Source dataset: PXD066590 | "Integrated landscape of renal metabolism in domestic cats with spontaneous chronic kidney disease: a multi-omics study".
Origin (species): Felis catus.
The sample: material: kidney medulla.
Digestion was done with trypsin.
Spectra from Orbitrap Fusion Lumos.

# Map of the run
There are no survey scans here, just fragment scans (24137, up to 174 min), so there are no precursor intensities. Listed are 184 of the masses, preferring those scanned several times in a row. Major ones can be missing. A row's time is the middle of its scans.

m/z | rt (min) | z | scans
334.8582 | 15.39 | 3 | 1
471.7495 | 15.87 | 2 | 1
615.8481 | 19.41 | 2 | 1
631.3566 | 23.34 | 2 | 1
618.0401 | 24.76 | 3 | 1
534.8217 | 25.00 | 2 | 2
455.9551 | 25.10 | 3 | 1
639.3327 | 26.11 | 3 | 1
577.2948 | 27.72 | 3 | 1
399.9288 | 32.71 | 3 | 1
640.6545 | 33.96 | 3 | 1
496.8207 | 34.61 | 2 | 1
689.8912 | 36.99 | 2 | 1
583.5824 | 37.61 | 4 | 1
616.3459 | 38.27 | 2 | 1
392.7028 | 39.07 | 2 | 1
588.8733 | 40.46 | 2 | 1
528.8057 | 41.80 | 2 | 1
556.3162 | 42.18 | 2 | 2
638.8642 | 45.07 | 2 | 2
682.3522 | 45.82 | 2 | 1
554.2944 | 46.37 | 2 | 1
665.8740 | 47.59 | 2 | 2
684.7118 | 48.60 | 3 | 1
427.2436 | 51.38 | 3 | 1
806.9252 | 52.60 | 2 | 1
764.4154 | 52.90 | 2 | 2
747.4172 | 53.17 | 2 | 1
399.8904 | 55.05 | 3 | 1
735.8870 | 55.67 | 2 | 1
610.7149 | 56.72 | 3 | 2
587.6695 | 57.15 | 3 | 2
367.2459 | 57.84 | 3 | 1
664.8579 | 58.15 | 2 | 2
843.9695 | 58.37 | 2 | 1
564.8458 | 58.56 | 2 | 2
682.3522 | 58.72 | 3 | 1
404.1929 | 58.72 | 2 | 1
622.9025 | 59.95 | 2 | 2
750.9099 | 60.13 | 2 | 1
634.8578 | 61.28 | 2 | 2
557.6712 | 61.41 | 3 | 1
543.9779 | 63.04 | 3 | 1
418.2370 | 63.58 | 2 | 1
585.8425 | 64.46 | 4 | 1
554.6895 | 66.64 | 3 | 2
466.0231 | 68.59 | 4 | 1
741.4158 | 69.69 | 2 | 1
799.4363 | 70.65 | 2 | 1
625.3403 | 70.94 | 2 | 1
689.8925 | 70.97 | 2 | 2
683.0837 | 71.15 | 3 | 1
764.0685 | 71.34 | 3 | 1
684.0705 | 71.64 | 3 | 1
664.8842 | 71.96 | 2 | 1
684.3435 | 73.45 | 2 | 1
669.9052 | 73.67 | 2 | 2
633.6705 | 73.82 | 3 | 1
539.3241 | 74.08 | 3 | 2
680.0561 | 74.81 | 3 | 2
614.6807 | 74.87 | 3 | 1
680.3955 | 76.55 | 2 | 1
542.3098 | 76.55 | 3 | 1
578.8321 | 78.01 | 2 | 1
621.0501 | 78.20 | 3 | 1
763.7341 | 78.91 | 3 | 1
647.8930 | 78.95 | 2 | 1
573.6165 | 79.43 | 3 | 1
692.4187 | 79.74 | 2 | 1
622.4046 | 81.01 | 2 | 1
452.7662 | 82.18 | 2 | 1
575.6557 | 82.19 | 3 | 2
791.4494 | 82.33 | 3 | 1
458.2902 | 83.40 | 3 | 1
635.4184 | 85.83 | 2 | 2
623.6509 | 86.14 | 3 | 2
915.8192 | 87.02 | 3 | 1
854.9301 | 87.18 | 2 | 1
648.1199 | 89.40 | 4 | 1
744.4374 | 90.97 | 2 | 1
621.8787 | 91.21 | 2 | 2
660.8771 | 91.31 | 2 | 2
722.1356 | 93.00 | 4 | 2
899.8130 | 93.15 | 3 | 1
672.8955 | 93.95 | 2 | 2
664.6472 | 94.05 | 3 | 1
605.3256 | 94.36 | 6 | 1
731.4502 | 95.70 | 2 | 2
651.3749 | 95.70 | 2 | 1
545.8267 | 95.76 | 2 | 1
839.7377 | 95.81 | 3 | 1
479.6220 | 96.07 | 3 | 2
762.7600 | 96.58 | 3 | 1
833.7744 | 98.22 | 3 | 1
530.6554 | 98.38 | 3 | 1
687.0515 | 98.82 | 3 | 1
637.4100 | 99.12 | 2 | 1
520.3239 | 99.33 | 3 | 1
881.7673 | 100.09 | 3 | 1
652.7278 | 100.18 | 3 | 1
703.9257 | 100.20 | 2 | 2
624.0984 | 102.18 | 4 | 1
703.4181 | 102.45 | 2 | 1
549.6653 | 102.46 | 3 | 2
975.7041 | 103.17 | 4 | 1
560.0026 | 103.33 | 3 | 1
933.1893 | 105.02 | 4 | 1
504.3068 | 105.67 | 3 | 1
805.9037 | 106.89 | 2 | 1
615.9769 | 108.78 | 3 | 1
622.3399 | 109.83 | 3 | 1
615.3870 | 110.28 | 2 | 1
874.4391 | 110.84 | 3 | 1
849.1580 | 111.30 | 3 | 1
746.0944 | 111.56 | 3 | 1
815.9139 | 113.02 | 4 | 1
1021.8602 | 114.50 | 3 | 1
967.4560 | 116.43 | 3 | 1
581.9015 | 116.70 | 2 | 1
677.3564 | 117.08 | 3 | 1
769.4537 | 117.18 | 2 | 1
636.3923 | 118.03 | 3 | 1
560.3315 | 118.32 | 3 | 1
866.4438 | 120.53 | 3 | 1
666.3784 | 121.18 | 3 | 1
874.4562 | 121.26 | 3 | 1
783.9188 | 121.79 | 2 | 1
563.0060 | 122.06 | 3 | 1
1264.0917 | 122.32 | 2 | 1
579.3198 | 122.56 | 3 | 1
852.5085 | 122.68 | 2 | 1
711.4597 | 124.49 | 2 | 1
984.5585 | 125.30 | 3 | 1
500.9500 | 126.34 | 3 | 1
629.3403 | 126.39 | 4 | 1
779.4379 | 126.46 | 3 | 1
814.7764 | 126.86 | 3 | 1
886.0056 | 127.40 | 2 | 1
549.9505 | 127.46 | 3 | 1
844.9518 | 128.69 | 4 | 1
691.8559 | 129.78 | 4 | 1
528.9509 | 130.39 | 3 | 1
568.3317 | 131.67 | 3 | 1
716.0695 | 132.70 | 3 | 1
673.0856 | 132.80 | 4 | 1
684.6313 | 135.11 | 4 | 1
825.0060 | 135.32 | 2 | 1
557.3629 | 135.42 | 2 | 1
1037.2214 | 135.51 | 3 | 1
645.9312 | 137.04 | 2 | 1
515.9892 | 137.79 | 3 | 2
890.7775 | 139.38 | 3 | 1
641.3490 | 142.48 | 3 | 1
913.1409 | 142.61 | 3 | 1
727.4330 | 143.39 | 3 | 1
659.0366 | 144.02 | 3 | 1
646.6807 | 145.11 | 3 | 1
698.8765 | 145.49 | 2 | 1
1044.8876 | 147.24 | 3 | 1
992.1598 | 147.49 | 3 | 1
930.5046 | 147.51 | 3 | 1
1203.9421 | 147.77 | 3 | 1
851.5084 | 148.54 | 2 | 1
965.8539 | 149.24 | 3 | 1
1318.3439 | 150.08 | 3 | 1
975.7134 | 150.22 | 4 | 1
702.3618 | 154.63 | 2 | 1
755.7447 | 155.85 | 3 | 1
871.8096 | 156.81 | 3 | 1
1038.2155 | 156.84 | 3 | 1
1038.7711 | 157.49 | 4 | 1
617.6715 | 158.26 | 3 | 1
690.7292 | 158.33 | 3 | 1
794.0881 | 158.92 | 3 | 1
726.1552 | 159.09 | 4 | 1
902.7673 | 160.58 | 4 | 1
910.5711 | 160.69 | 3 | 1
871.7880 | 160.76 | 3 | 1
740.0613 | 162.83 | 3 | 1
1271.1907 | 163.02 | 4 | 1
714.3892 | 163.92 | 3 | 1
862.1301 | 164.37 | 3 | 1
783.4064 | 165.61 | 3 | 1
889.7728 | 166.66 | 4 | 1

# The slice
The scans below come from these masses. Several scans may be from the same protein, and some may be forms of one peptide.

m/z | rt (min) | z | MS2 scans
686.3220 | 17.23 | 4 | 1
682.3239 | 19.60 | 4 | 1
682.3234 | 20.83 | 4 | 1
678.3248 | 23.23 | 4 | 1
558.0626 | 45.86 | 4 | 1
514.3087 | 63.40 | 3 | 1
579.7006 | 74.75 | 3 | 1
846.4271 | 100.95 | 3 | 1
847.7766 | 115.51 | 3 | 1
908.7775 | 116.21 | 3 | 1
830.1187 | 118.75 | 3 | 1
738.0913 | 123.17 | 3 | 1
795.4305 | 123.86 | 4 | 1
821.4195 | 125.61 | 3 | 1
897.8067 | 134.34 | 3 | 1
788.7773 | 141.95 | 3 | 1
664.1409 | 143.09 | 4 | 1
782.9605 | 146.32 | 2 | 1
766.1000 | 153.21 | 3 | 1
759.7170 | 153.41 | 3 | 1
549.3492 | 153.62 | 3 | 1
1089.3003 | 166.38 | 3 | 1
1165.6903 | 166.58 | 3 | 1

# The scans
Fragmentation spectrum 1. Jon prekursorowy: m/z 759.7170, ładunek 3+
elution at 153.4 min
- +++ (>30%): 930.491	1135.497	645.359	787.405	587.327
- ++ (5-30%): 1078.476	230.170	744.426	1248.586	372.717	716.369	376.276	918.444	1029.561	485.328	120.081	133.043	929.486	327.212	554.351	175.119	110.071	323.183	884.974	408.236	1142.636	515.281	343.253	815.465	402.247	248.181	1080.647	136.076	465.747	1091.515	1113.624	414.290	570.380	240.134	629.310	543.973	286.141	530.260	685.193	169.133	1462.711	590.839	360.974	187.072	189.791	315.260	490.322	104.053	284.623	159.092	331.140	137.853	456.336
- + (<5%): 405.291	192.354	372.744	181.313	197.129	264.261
Fragment assignments:
ion	m/z
y1	175.12
y4	402.25
y6	587.33
y7	716.37
y8	787.41
y9	918.44
y10	1078.48
y11	1135.50
y12	1248.59
b2	414.29
b3	485.33
b4	645.36
b5	744.43
b6	815.47
b7	930.49
b8	1029.56
b9	1142.64
y3-H2O	327.21
int(AD)	187.07
int(VAD)	286.14
imm(M)	104.05
imm(C(cam))	133.04
tag ion	230.17
Interpretation: (+229.16)-ALAC(+57.02)VADVLGC(+57.02)MAEGQGGLR
Reliability: 99%
Other candidates: none in contention
Protein: Fucose kinase (FCSK, A0ABI7WAI7)

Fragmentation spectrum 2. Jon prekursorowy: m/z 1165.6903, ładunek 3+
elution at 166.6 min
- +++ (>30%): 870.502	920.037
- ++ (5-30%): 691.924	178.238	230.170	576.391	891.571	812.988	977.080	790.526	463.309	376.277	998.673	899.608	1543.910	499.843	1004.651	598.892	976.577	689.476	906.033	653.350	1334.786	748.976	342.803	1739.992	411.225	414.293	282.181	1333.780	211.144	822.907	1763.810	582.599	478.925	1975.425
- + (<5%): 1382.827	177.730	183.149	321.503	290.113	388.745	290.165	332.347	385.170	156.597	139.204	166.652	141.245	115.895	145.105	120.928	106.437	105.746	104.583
Fragment assignments:
ion	m/z
y1	376.28
y2	463.31
y3	576.39
y4	689.48
y5	790.53
y6	891.57
y7	1004.65
y10	1333.78
y12	1543.91
b2	414.29
b4	899.61
b5	998.67
b5^2+	499.84
b7^2+	598.89
b9	1382.83
b9^2+	691.92
b11^2+	812.99
b12	1739.99
b12^2+	870.50
b13^2+	920.04
b14^2+	976.58
int(LP-CO)	183.15
int(LP)	211.14
int(PLA)	282.18
int(PTAD)	385.17
int(PLAE)	411.23
int(PLAEEI)	653.35
tag ion	230.17
b14^2+ isotope	977.08
y10 isotope	1334.79
Interpretation: (+229.16)-LAQK(+229.16)VPTADLEDVLPLAEEITTILSK(+229.16)
Reliability: 99%
Other candidates: none in contention
Protein: Vitamin D-binding protein (GC, A0ABI7XRM3)

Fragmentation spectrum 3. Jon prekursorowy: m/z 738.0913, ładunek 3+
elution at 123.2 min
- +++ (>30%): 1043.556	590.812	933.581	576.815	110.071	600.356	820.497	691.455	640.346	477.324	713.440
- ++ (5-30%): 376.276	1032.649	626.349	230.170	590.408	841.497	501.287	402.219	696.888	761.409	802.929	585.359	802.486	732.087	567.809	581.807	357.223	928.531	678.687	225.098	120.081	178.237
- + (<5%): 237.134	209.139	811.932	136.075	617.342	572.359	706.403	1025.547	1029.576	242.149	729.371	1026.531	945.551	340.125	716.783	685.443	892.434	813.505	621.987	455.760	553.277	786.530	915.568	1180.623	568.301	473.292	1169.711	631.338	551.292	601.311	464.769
Fragment assignments:
ion	m/z
y1	376.28
y2	477.32
y3	590.41
y4	691.46
y5	820.50
y6	933.58
y7	1032.65
y8	1169.71
y8^2+	585.36
b2	402.22
b3	501.29
b4	600.36
b5	713.44
b6	841.50
b7	928.53
b8	1043.56
b9	1180.62
b9^2+	590.81
b10^2+	640.35
b11^2+	696.89
b12^2+	761.41
b13^2+	811.93
y5-H2O	802.49
y6-H2O	915.57
b8-H2O	1025.55
b8-NH3	1026.53
b9-H2O^2+	581.81
b10-H2O^2+	631.34
b13-H2O^2+	802.93
a3	473.29
a4	572.36
a5	685.44
a6	813.51
precursor-H2O^3+	732.09
int(HV-CO)	209.14
int(HV)	237.13
int(LQ)	242.15
int(SDH)	340.13
imm(H)	110.07
tag ion	230.17
Interpretation: (+229.16)-GDVVLQSDHVIETLTK(+229.16)
Reliability: 99%
Other candidates: none in contention
Protein: Myosin IC (MYO1C, A0ABI8ALD7)

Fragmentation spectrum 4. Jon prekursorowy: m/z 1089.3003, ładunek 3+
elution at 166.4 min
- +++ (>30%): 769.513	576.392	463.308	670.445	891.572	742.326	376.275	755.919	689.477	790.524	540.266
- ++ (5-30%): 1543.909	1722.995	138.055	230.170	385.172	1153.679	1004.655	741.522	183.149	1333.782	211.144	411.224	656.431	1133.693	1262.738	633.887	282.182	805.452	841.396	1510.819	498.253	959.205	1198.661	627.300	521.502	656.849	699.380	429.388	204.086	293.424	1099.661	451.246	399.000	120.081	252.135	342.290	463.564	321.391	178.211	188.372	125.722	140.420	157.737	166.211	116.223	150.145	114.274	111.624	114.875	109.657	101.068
Compared with scan 2, this peptide measures about 229.17 Da lighter. Recurring here: that scan's y2, y3, y4, y5, y6, y7, y10 and y12. Moved by the same mass, divided by the ion's charge: scan 2's b4 to 670.45, b5 to 769.51, b9 to 1153.68, b12 to 1510.82, b12^2+ to 755.92.
Fragment assignments:
ion	m/z
y1	376.28
y2	463.31
y3	576.39
y4	689.48
y5	790.52
y6	891.57
y7	1004.66
y8	1133.69
y9	1262.74
y10	1333.78
y12	1543.91
b4	670.45
b5	769.51
b9	1153.68
b10^2+	633.89
b12	1510.82
b12^2+	755.92
b13^2+	805.45
b14	1723.00
a5	741.52
int(LP-CO)	183.15
int(LP)	211.14
int(PLA)	282.18
int(PTAD)	385.17
int(PLAE)	411.22
int(PTADL)	498.25
int(PLAEE)	540.27
int(PTADLE)	627.30
int(AQK(+229.16)V)	656.43
tag ion	230.17
Interpretation: LAQK(+229.16)VPTADLEDVLPLAEEITTILSK(+229.16)
Reliability: 99%
Other candidates: none in contention
Protein: Vitamin D-binding protein (GC, A0ABI7XRM3)

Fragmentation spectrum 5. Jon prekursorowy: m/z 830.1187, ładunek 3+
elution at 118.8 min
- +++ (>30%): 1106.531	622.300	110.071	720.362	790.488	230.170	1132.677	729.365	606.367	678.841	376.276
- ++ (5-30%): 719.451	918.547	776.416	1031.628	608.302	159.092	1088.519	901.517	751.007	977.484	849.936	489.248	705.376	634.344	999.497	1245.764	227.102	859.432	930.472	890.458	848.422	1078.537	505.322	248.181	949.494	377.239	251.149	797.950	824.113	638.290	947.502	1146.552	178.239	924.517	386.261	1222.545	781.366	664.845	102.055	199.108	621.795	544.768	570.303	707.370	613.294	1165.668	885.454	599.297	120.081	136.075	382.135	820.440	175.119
Fragment assignments:
ion	m/z
y1	376.28
y2	505.32
y3	606.37
y4	719.45
y5	790.49
y6	918.55
y7	1031.63
y8	1132.68
y9	1245.76
b1	377.24
b3	634.34
b4	705.38
b5	776.42
b6	890.46
b7	977.48
b8	1106.53
b9^2+	622.30
b10^2+	678.84
b11^2+	729.37
b13^2+	849.94
b14^2+	885.45
y6-NH3	901.52
b8-H2O	1088.52
b9-H2O^2+	613.29
b11-H2O^2+	720.36
a7	949.49
a8	1078.54
precursor-H2O^3+	824.11
int(HL)	251.15
imm(E)	102.06
imm(H)	110.07
imm(F)	120.08
tag ion	230.17
Interpretation: (+229.16)-FQEAANSEHLTLQALTEK(+229.16)
Reliability: 99%
Other candidates: none in contention
Protein: Cytoskeleton associated protein 4 (CKAP4, A0ABI7ZVG0)

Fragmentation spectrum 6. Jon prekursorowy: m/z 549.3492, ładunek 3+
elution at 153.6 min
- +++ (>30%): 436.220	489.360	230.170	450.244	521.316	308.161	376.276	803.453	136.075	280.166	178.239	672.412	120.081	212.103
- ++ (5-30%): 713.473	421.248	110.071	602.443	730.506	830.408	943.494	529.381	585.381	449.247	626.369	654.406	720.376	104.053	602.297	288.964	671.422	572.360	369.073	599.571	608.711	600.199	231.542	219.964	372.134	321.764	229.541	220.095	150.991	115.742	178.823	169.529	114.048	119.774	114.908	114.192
Fragment assignments:
ion	m/z
y1	376.28
y2	489.36
y3	602.44
y4	730.51
b3	585.38
b4	672.41
b5	803.45
y4-NH3	713.47
b4-H2O	654.41
imm(M)	104.05
tag ion	230.17
Interpretation: (+229.16)-ELISMIQILK(+229.16)
Reliability: 99%
Other candidates: none in contention
Protein: protein-tyrosine-phosphatase (PTPRC, A0ABI7W5B3)

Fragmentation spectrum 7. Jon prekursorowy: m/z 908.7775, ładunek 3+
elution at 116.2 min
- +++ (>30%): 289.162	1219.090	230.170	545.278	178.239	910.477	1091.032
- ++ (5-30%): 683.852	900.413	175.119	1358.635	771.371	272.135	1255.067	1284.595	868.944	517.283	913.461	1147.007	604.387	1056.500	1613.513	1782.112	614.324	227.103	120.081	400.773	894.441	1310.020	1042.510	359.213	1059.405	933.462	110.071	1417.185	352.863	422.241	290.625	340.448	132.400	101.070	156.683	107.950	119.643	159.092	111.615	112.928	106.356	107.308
Fragment assignments:
ion	m/z
y1	175.12
y2	289.16
y5	614.32
y8	910.48
y11^2+	683.85
b1	359.21
b3	545.28
b5	771.37
b6	900.41
b10	1358.64
y2-NH3	272.14
a3	517.28
imm(Q)	101.07
imm(W)	159.09
tag ion	230.17
Interpretation: (+229.16)-EGEPEELMVDNWRPAQPLN(+0.98)NR
Reliability: 90%
Other candidates: none in contention
Protein: Carbonic anhydrase (CA2, A0ABI7XXV4)

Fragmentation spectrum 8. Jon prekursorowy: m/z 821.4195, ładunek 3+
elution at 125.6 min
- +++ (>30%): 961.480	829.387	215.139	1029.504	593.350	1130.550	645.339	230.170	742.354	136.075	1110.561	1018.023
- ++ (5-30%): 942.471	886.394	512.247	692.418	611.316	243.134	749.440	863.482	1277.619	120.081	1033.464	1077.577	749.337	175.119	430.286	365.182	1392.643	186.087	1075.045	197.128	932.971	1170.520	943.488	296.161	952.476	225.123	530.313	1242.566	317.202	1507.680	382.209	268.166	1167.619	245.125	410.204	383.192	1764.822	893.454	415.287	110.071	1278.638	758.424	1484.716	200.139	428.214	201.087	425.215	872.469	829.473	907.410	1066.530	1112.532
Fragment assignments:
ion	m/z
y1	175.12
y3	425.22
y4	512.25
y5	611.32
y6	742.35
y7	829.39
y8	942.47
y9	1029.50
y10	1130.55
y11	1277.62
y12	1392.64
y13	1507.68
y14^2+	932.97
y15^2+	961.48
y16^2+	1018.02
y17^2+	1075.05
y18^2+	1110.56
b2	243.13
b4	428.21
y2-NH3	245.13
y10-H2O	1112.53
y15-H2O^2+	952.48
y17-NH3^2+	1066.53
b2-H2O	225.12
b3-H2O	296.16
b4-H2O	410.20
b9-H2O	1167.62
a2	215.14
int(AN)	186.09
int(GK(+229.16))	415.29
int(GK(+229.16)D)	530.31
int(GK(+229.16)DD)	645.34
imm(F)	120.08
imm(Y)	136.08
tag ion	230.17
Interpretation: ELANLGK(+229.16)DDFTSLSMVSYSR
Reliability: 99%
Other candidates: none in contention
Protein: Vitamin D-binding protein (GC, A0ABI7XRM3)

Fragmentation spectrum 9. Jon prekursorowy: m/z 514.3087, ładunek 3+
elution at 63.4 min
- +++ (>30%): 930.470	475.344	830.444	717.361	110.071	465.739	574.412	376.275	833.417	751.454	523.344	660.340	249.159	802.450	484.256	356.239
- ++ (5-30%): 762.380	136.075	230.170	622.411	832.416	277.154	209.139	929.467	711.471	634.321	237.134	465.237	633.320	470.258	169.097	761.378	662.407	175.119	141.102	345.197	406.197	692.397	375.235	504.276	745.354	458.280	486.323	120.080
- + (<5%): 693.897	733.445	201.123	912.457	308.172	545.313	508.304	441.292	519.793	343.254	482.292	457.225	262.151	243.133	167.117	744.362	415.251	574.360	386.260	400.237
Fragment assignments:
ion	m/z
y1	376.28
y2	475.34
y3	574.41
y4	711.47
y4^2+	356.24
y6^2+	441.29
b1	345.20
b2	458.28
b3	545.31
b4	660.34
b5	717.36
b6	830.44
b7^2+	484.26
a6	802.45
precursor-H2O^3+	508.30
int(LS)	201.12
int(HV-CO)	209.14
int(HV)	237.13
int(GIH)	308.17
imm(H)	110.07
tag ion	230.17
Interpretation: (+229.16)-DLSDGIHVVK(+229.16)
Reliability: 99%
Other candidates: none in contention
Protein: Cytoskeleton associated protein 4 (CKAP4, A0ABI7ZVG0)

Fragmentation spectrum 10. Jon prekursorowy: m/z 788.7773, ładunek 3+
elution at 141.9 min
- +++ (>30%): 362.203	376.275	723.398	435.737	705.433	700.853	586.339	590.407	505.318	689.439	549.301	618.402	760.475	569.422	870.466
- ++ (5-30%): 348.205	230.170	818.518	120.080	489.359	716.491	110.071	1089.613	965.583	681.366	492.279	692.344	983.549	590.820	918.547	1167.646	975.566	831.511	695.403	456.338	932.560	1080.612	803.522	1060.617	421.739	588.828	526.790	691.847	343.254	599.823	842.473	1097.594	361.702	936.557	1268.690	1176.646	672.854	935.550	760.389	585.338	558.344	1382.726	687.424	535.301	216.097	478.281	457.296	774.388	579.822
Fragment assignments:
ion	m/z
y1	376.28
y2	505.32
y3	618.40
y4	689.44
y5	760.48
y6	831.51
y7	932.56
y9	1060.62
b1	343.25
b2	456.34
b3	569.42
b4	716.49
b5	803.52
b6	918.55
b7	975.57
b8	1089.61
b9	1176.65
imm(F)	120.08
tag ion	230.17
Interpretation: (+229.16)-LLLFSDGNSQGATAAAIEK(+229.16)
Reliability: 99%
Other candidates: none in contention
Protein: VWFA domain-containing protein (COL6A1, A0ABI8AFY4)
Likely co-fragmented peptide: (+229.16)-LNEHFLNTSDFLDTIK(+229.16), charge 3, m/z 789.10; its peaks: b2 457.30, y2 489.36, b3 586.34, y3 590.41, y4 705.43, b4 723.40, y5 818.52, b5 870.47, y6 965.58, b6 983.55, y7 1080.61, b7 1097.59, y8 1167.65, y9 1268.69, y10 1382.73

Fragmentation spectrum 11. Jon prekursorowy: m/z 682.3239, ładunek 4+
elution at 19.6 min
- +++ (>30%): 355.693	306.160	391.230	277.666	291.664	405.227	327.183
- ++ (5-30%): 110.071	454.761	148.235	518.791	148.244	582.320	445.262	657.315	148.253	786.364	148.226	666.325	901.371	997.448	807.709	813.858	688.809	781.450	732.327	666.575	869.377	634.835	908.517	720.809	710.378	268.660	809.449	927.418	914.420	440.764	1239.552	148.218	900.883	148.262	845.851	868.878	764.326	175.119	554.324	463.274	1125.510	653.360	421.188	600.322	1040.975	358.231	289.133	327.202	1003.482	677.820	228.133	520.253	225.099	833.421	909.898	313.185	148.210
Fragment assignments:
ion	m/z
y1	175.12
y2	306.16
y3	421.19
y4	520.25
y5	657.32
y6	786.36
y7	914.42
y11^2+	720.81
y12^2+	764.33
y13^2+	845.85
b1	358.23
b2	445.26
b3	582.32
b3^2+	291.66
b4	653.36
b4^2+	327.18
b5	710.38
b5^2+	355.69
b6	809.45
b6^2+	405.23
b7	908.52
b7^2+	454.76
b8^2+	518.79
b9^2+	600.32
b13^2+	833.42
b19^3+	807.71
y2-NH3	289.13
y8-CH4SO	997.45
y9-CH4SO	1125.51
y10-CH4SO	1239.55
y11-CH4SO^2+	688.81
y12-CH4SO^2+	732.33
y13-CH4SO^2+	813.86
y14-H2O^2+	900.88
y14-NH3^2+	901.37
b10-H2O^2+	634.84
a3	554.32
a6	781.45
precursor-CH4SO^4+	666.33
precursor-H2O^4+	677.82
int(SH)	225.10
int(VQ)	228.13
int(VVQ)	327.20
imm(H)	110.07
precursor-CH4SO^4+ isotope	666.58
Interpretation: (+229.16)-QSHAGVVQYSHNQM(+15.99)QEHVDMR
Reliability: 99%
Other candidates: none in contention
Protein: VWFA domain-containing protein (COL6A1, A0ABI8AFY4)

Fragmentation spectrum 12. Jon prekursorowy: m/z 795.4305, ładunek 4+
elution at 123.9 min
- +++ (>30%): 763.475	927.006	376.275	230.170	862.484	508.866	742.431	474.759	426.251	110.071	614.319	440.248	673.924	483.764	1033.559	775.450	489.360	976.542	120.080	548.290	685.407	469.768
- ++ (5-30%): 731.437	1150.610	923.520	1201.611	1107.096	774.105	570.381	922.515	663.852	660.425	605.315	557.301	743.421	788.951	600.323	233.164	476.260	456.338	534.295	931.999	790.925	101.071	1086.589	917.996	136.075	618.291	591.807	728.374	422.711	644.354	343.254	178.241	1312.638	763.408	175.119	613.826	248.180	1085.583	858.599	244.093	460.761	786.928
Fragment assignments:
ion	m/z
y1	376.28
y2	489.36
y5^2+	508.87
y8^2+	673.92
y9^2+	731.44
y10^2+	788.95
y11^2+	862.48
y12^2+	927.01
y13^2+	976.54
y14^2+	1033.56
y15^2+	1107.10
y16^2+	1150.61
b1	343.25
b2	456.34
b3	570.38
b4	685.41
b5	742.43
b6^2+	440.25
b7^2+	483.76
b8^2+	557.30
b9^2+	614.32
b10^2+	663.85
b11^2+	728.37
y12-H2O^2+	918.00
b7-H2O^2+	474.76
b8-H2O^2+	548.29
b9-H2O^2+	605.32
precursor-H2O^4+	790.93
int(QD)	244.09
imm(Q)	101.07
imm(H)	110.07
imm(F)	120.08
tag ion	230.17
Interpretation: (+229.16)-IINN(+0.98)GHSFNVEFDDSQDK(+229.16)AVLK(+229.16)
Reliability: 98%
Other candidates: none in contention
Protein: Carbonic anhydrase (CA2, A0ABI7XXV4)

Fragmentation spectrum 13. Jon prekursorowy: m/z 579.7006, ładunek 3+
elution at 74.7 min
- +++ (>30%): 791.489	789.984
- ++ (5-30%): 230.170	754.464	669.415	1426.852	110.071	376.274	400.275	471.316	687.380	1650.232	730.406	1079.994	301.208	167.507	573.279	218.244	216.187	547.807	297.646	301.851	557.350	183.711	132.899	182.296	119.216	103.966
Fragment assignments:
ion	m/z
y1	376.27
y8^2+	669.42
b1	301.21
b2	400.28
b3	471.32
b5	687.38
tag ion	230.17
Interpretation: (+229.16)-AVASEIFK(+229.16)GK(+229.16)
Reliability: 99%
Other candidates: none in contention
Protein: Myosin IC (MYO1C, A0ABI8ALD7)

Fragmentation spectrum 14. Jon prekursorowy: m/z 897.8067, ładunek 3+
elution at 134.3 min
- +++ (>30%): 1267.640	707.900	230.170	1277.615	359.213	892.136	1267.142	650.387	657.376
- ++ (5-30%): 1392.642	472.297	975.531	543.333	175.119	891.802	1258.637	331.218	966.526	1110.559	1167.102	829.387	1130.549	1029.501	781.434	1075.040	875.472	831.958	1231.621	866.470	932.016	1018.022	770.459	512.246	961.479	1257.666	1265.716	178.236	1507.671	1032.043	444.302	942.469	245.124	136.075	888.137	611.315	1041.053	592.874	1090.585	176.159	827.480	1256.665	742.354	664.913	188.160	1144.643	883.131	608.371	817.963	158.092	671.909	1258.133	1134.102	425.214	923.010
Compared with scan 8, this peptide measures about 229.16 Da heavier. Recurring here: that scan's y10, y11, y12, y13, y15^2+, y16^2+, y17^2+ and y18^2+. Shifted by that mass: that scan's b2 to 472.30, b4 to 657.38.
Fragment assignments:
ion	m/z
y1	175.12
y3	425.21
y4	512.25
y5	611.32
y6	742.35
y7	829.39
y8	942.47
y9	1029.50
y10	1130.55
y11	1277.62
y12	1392.64
y13	1507.67
y15^2+	961.48
y16^2+	1018.02
y17^2+	1075.04
y18^2+	1110.56
y19^2+	1167.10
b1	359.21
b2	472.30
b3	543.33
b4	657.38
b5	770.46
b6	827.48
b7^2+	592.87
b8^2+	650.39
b9^2+	707.90
b10^2+	781.43
b11^2+	831.96
b12^2+	875.47
b13^2+	932.02
b14^2+	975.53
b15^2+	1041.05
b16^2+	1090.59
b17^2+	1134.10
y1-NH3	158.09
y2-NH3	245.12
b12-H2O^2+	866.47
b13-H2O^2+	923.01
b14-H2O^2+	966.53
b15-H2O^2+	1032.04
a1	331.22
a2	444.30
precursor-H2O^3+	891.80
precursor-NH3^3+	892.14
imm(Y)	136.08
tag ion	230.17
Interpretation: (+229.16)-ELANLGK(+229.16)DDFTSLSMVSYSR
Reliability: 99%
Other candidates: none in contention
Protein: Vitamin D-binding protein (GC, A0ABI7XRM3)

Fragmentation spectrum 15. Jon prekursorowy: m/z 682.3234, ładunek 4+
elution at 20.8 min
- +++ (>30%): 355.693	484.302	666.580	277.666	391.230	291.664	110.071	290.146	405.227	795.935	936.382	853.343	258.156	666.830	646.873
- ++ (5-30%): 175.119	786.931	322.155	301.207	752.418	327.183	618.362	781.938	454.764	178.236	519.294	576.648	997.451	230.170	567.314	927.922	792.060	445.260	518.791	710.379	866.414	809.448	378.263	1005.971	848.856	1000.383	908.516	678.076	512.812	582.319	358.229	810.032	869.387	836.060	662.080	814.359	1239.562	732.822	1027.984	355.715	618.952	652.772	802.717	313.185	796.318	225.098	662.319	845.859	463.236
The same precursor as scan 11. A modification may sit on another residue here, which would move the fragments between the two sites. Recurring here: that scan's b5^2+, b6, b6^2+, b7, b7^2+, b8^2+, y1 and y13^2+.
Fragment assignments:
ion	m/z
y1	175.12
y2	322.16
y13^2+	845.86
b1	358.23
b2	445.26
b3	582.32
b3^2+	291.66
b4^2+	327.18
b5	710.38
b5^2+	355.69
b6	809.45
b6^2+	405.23
b7	908.52
b7^2+	454.76
b8^2+	518.79
y2-CH4SO	258.16
y7-CH4SO	866.41
y8-CH4SO	997.45
y10-CH4SO	1239.56
imm(H)	110.07
tag ion	230.17
b8^2+ isotope	519.29
Interpretation: (+229.16)-QSHAGVVQYSHNQMQEHVDM(+15.99)R
Reliability: 95%
Other candidates: none in contention
Protein: VWFA domain-containing protein (COL6A1, A0ABI8AFY4)

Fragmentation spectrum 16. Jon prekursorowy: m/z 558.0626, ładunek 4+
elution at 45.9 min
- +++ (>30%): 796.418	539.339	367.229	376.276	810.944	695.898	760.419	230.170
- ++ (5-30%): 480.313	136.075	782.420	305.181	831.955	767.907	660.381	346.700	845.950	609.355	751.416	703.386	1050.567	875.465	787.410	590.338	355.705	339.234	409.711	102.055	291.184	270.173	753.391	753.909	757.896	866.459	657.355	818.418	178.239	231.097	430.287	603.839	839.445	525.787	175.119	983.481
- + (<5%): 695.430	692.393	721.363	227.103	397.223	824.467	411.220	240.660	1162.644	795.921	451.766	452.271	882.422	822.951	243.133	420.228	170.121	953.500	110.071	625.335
Fragment assignments:
ion	m/z
y1	376.28
y2	539.34
y2^2+	270.17
y4	695.43
y5	824.47
y7	1050.57
y7^2+	525.79
y8^2+	603.84
y9^2+	660.38
y10^2+	695.90
y11^2+	760.42
y12^2+	810.94
y13^2+	875.47
b1	367.23
b2	480.31
b2^2+	240.66
b3	609.36
b3^2+	305.18
b4^2+	355.71
b5	839.45
b5^2+	420.23
b8^2+	590.34
b10^2+	703.39
b11^2+	767.91
b12^2+	796.42
b13^2+	845.95
y11-H2O^2+	751.42
y13-H2O^2+	866.46
b4-H2O	692.39
b4-H2O^2+	346.70
b5-H2O^2+	411.22
b8-NH3	1162.64
b12-H2O^2+	787.41
a1	339.23
int(PE)	227.10
int(ET)	231.10
int(LE)	243.13
imm(E)	102.06
imm(H)	110.07
imm(Y)	136.08
tag ion	230.17
Interpretation: (+229.16)-HLETEALRPEEGVYK(+229.16)
Reliability: 99%
Other candidates: none in contention
Protein: Cytoskeleton associated protein 4 (CKAP4, A0ABI7ZVG0)

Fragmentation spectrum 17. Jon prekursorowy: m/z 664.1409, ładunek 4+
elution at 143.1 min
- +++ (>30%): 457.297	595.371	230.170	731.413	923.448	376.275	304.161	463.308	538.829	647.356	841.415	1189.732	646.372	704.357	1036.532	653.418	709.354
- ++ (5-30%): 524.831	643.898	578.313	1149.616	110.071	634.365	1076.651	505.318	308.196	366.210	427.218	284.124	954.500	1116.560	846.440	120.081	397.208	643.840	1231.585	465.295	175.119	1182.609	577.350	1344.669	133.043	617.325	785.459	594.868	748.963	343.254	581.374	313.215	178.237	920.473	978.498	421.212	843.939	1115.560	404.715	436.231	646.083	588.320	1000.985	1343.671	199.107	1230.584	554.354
Fragment assignments:
ion	m/z
y1	376.28
y2	505.32
y3	634.37
y4	731.41
y4^2+	366.21
y5	846.44
b5^2+	465.30
b6	1076.65
b6^2+	538.83
b7	1189.73
b7^2+	595.37
b8^2+	643.90
b10^2+	748.96
int(LPP)	308.20
int(PTLD)	427.22
imm(F)	120.08
tag ion	230.17
Interpretation: (+229.16)-K(+229.16)ADVGFLPPLPTLDPEEK(+229.16)
Reliability: 99%
Other candidates: none in contention
Protein: Albumin domain-containing protein (AFM, A0ABI7XHI1)
Likely co-fragmented peptide: (+229.16)-AYNMVDIIHSVVDER, charge 3, m/z 664.01; its peaks: y1 175.12, y2 304.16, b3 578.31, y5 617.33, y6 704.36, b4 709.35, y7 841.42, b6 923.45, y8 954.50, b7 1036.53, b8 1149.62, y10 1182.61

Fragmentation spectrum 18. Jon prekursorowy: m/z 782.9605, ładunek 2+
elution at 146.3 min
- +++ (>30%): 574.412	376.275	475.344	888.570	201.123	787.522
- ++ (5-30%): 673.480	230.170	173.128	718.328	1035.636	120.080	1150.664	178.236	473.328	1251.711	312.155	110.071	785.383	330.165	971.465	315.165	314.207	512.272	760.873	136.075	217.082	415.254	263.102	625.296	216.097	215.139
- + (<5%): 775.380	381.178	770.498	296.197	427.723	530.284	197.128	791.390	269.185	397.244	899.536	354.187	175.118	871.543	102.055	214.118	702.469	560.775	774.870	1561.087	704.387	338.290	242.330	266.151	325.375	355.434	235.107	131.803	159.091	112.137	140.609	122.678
Fragment assignments:
ion	m/z
y1	376.28
y2	475.34
y3	574.41
y4	673.48
y5	787.52
y6	888.57
y7	1035.64
y8	1150.66
y9	1251.71
b2	201.12
b3	314.21
b4	415.25
b5	530.28
y5-NH3	770.50
y6-NH3	871.54
b3-H2O	296.20
b4-H2O	397.24
b5-H2O	512.27
a2	173.13
int(LT-H2O)	197.13
int(NV)	214.12
int(LT)	215.14
int(TN)	216.10
int(TD)	217.08
int(DF-CO)	235.11
int(DF)	263.10
int(LTD-H2O)	312.16
int(TNV)	315.17
int(LTD)	330.17
imm(F)	120.08
tag ion	230.17
Interpretation: SLLTDFTNVVVK(+229.16)
Reliability: 99%
Other candidates: none in contention
Protein: Albumin domain-containing protein (AFM, A0ABI7XHI1)

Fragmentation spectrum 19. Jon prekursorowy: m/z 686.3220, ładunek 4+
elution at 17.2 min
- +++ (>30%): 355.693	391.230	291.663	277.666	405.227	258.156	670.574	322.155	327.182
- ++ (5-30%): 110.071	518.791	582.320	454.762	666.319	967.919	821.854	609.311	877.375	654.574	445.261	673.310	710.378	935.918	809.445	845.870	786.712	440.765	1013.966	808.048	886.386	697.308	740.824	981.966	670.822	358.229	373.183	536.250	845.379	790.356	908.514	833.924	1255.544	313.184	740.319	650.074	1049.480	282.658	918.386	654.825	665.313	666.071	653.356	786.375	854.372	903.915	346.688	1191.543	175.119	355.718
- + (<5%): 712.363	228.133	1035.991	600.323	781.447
Relative to scan 11, this peptide measures about 15.99 Da heavier. Shared peaks include that scan's b5^2+, b6, b6^2+, b7, b7^2+, b8^2+, b9^2+ and y1. Shifted by that mass: that scan's y2 to 322.16, y4 to 536.25, y5 to 673.31.
Fragment assignments:
ion	m/z
y1	175.12
y2	322.16
y4	536.25
y5	673.31
y17^3+	697.31
b1	358.23
b2	445.26
b3	582.32
b3^2+	291.66
b4	653.36
b4^2+	327.18
b5	710.38
b5^2+	355.69
b6	809.45
b6^2+	405.23
b7	908.51
b7^2+	454.76
b8^2+	518.79
b9^2+	600.32
b11^2+	712.36
y2-CH4SO	258.16
y3-CH4SO	373.18
y5-CH4SO	609.31
y10-CH4SO	1255.54
b3-H2O^2+	282.66
b5-H2O^2+	346.69
a6	781.45
int(VQ)	228.13
imm(H)	110.07
Interpretation: (+229.16)-QSHAGVVQYSHNQM(+15.99)QEHVDM(+15.99)R
Reliability: 99%
Other candidates: none in contention
Protein: VWFA domain-containing protein (COL6A1, A0ABI8AFY4)

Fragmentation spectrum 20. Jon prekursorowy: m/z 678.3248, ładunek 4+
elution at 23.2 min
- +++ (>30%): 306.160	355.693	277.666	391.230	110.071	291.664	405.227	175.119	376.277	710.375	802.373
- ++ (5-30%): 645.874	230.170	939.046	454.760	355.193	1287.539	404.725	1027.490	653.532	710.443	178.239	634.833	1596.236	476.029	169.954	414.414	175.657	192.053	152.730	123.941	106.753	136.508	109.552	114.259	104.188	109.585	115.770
Against scan 15, the neutral mass is about 15.99 Da lighter. The peaks in common include scan 15's b3^2+, b5, b5^2+, b6^2+, b7^2+ and y1. Moved by the same mass: that scan's y2 to 306.16.
Fragment assignments:
ion	m/z
y1	175.12
y2	306.16
b3^2+	291.66
b5	710.38
b5^2+	355.69
b6^2+	405.23
b7^2+	454.76
b16^2+	1027.49
b19^3+	802.37
b10-H2O^2+	634.83
imm(H)	110.07
tag ion	230.17
Interpretation: (+229.16)-QSHAGVVQYSHNQMQEHVDMR
Reliability: 90%
Other candidates: none in contention
Protein: VWFA domain-containing protein (COL6A1, A0ABI8AFY4)

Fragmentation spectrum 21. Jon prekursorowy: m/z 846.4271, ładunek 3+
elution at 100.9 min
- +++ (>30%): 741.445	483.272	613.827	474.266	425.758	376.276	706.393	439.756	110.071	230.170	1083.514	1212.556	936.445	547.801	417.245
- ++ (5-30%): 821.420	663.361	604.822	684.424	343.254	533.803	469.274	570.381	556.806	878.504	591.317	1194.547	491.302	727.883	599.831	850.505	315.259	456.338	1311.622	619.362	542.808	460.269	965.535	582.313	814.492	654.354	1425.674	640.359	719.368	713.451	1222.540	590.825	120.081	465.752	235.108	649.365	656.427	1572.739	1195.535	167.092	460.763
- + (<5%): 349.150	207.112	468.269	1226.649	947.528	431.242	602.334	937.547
Compared with scan 12, the neutral mass is about 641.43 Da lighter. Shared peaks include that scan's b1, b2, b3 and y1.
Fragment assignments:
ion	m/z
y1	376.28
y2	491.30
y3	619.36
y4	706.39
y5	821.42
y6	936.45
y7	1083.51
y8	1212.56
y9	1311.62
y10	1425.67
y11	1572.74
b1	343.25
b2	456.34
b3	570.38
b4	684.42
b5	741.45
b6	878.50
b6^2+	439.76
b7	965.54
b7^2+	483.27
b8^2+	556.81
b9	1226.65
b9^2+	613.83
b10^2+	663.36
b11^2+	727.88
y3-NH3	602.33
y8-H2O	1194.55
y8-NH3	1195.54
b6-NH3^2+	431.24
b7-H2O	947.53
b7-H2O^2+	474.27
b8-H2O^2+	547.80
b9-H2O^2+	604.82
b10-H2O^2+	654.35
b11-NH3^2+	719.37
a1	315.26
a4	656.43
a5	713.45
a6	850.51
a7	937.55
int(SF-CO)	207.11
int(SF)	235.11
int(SFN)	349.15
imm(H)	110.07
imm(F)	120.08
tag ion	230.17
Interpretation: (+229.16)-IINNGHSFNVEFDDSQDK(+229.16)
Reliability: 99%
Other candidates: none in contention
Protein: Carbonic anhydrase (CA2, A0ABI7XXV4)

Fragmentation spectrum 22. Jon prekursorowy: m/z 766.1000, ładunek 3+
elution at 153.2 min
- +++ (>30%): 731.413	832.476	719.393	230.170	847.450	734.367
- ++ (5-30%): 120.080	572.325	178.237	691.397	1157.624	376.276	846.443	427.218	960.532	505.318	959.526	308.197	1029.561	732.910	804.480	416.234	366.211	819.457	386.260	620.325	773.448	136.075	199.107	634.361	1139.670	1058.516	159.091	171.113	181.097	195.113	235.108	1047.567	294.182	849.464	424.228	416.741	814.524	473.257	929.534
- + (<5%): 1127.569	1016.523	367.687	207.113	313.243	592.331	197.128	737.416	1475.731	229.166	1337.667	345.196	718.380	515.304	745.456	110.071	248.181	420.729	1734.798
Against scan 17, this peptide measures about 357.26 Da lighter. Shared peaks include scan 17's y1, y2, y3, y4, y4^2+ and y5. Shifted by that mass: scan 17's b6 to 719.39 (b5 here), b7 to 832.48 (b6 here).
Fragment assignments:
ion	m/z
y1	376.28
y2	505.32
y3	634.36
y4	731.41
y4^2+	366.21
y5	846.44
y6	959.53
y8	1157.62
y11^2+	732.91
b2	416.23
b3	515.30
b4	572.33
b5	719.39
b6	832.48
b7	929.53
b9	1139.67
a5	691.40
a6	804.48
int(PT-CO)	171.11
int(PT-H2O)	181.10
int(PP)	195.11
int(PT)	199.11
int(LPP)	308.20
int(PTLD)	427.22
imm(F)	120.08
tag ion	230.17
y6 isotope	960.53
Interpretation: (+229.16)-ADVGFLPPLPTLDPEEK(+229.16)
Reliability: 99%
Other candidates: none in contention
Protein: Albumin domain-containing protein (AFM, A0ABI7XHI1)

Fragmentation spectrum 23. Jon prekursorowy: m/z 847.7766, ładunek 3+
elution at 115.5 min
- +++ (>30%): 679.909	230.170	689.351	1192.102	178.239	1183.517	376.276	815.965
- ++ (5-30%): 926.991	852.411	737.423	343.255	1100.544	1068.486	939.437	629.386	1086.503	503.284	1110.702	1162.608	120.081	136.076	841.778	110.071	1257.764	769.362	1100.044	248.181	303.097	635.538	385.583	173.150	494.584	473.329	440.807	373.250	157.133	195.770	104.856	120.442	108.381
Fragment assignments:
ion	m/z
y1	376.28
y3^2+	440.81
y5	1110.70
y6	1257.76
y6^2+	629.39
y7^2+	679.91
y8^2+	737.42
y11^2+	926.99
y14^2+	1100.04
b1	343.26
b2	503.28
b4	689.35
b5	852.41
b6	939.44
b7	1068.49
b8	1183.52
precursor-H2O^3+	841.78
imm(F)	120.08
imm(Y)	136.08
tag ion	230.17
y14^2+ isotope	1100.54
Interpretation: (+229.16)-LC(+57.02)ADYSEN(+0.98)TFTEFK(+229.16)K(+229.16)
Reliability: 99%
Other candidates: none in contention
Protein: Vitamin D-binding protein (GC, A0ABI7XRM3)

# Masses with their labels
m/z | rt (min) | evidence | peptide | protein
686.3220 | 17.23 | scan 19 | (+229.16)-QSHAGVVQYSHNQM(+15.99)QEHVDM(+15.99)R | COL6A1
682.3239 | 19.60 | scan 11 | (+229.16)-QSHAGVVQYSHNQM(+15.99)QEHVDMR | COL6A1
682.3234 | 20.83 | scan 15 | (+229.16)-QSHAGVVQYSHNQMQEHVDM(+15.99)R | COL6A1
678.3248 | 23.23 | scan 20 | (+229.16)-QSHAGVVQYSHNQMQEHVDMR | COL6A1
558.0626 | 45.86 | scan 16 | (+229.16)-HLETEALRPEEGVYK(+229.16) | CKAP4
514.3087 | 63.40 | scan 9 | (+229.16)-DLSDGIHVVK(+229.16) | CKAP4
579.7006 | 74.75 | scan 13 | (+229.16)-AVASEIFK(+229.16)GK(+229.16) | MYO1C
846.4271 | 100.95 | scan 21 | (+229.16)-IINNGHSFNVEFDDSQDK(+229.16) | CA2
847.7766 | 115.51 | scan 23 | (+229.16)-LC(+57.02)ADYSEN(+0.98)TFTEFK(+229.16)K(+229.16) | Vitamin D-binding protein (A0ABI7XRM3)
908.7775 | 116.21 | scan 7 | (+229.16)-EGEPEELMVDNWRPAQPLN(+0.98)NR | CA2
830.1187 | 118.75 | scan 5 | (+229.16)-FQEAANSEHLTLQALTEK(+229.16) | CKAP4
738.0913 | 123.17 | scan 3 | (+229.16)-GDVVLQSDHVIETLTK(+229.16) | MYO1C
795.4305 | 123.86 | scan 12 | (+229.16)-IINN(+0.98)GHSFNVEFDDSQDK(+229.16)AVLK(+229.16) | CA2
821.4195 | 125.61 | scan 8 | ELANLGK(+229.16)DDFTSLSMVSYSR | Vitamin D-binding protein (A0ABI7XRM3)
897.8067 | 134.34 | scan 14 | (+229.16)-ELANLGK(+229.16)DDFTSLSMVSYSR | Vitamin D-binding protein (A0ABI7XRM3)
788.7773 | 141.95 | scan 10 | (+229.16)-LLLFSDGNSQGATAAAIEK(+229.16) | COL6A1
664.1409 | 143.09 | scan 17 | (+229.16)-K(+229.16)ADVGFLPPLPTLDPEEK(+229.16) | AFM
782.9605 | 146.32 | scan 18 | SLLTDFTNVVVK(+229.16) | AFM
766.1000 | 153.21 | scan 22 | (+229.16)-ADVGFLPPLPTLDPEEK(+229.16) | AFM
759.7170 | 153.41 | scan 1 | (+229.16)-ALAC(+57.02)VADVLGC(+57.02)MAEGQGGLR | FCSK
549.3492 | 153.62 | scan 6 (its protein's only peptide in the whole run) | (+229.16)-ELISMIQILK(+229.16) | PTPRC (rests on one peptide)
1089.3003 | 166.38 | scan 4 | LAQK(+229.16)VPTADLEDVLPLAEEITTILSK(+229.16) | Vitamin D-binding protein (A0ABI7XRM3)
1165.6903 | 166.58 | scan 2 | (+229.16)-LAQK(+229.16)VPTADLEDVLPLAEEITTILSK(+229.16) | Vitamin D-binding protein (A0ABI7XRM3)

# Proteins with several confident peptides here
- Scans 2, 4, 8, 14 and 23: 3 peptides of Vitamin D-binding protein (GC, A0ABI7XRM3). These scans cover residues 31-50, 239-264 and 406-420 of its 474 residues.
- Scans 3 and 13: 2 peptides of Myosin IC (MYO1C, A0ABI8ALD7). These scans cover residues 883-892 and 998-1013 of its 1071 residues.
- Scans 5, 9 and 16: 3 peptides of Cytoskeleton associated protein 4 (CKAP4, A0ABI7ZVG0). These scans cover residues 199-208, 323-340 and 364-378 of its 586 residues.
- Scans 7, 12 and 21: 3 peptides of Carbonic anhydrase (CA2, A0ABI7XXV4). These scans cover residues 59-80 and 233-253 of its 260 residues.
- Scans 10, 11, 15, 19 and 20: 2 peptides of VWFA domain-containing protein (COL6A1, A0ABI8AFY4). These scans cover residues 657-677 and 938-956 of its 1027 residues.
- Scans 17, 18 and 22: 3 peptides of Albumin domain-containing protein (AFM, A0ABI7XHI1). These scans cover residues 130-147 and 568-579 of its 601 residues.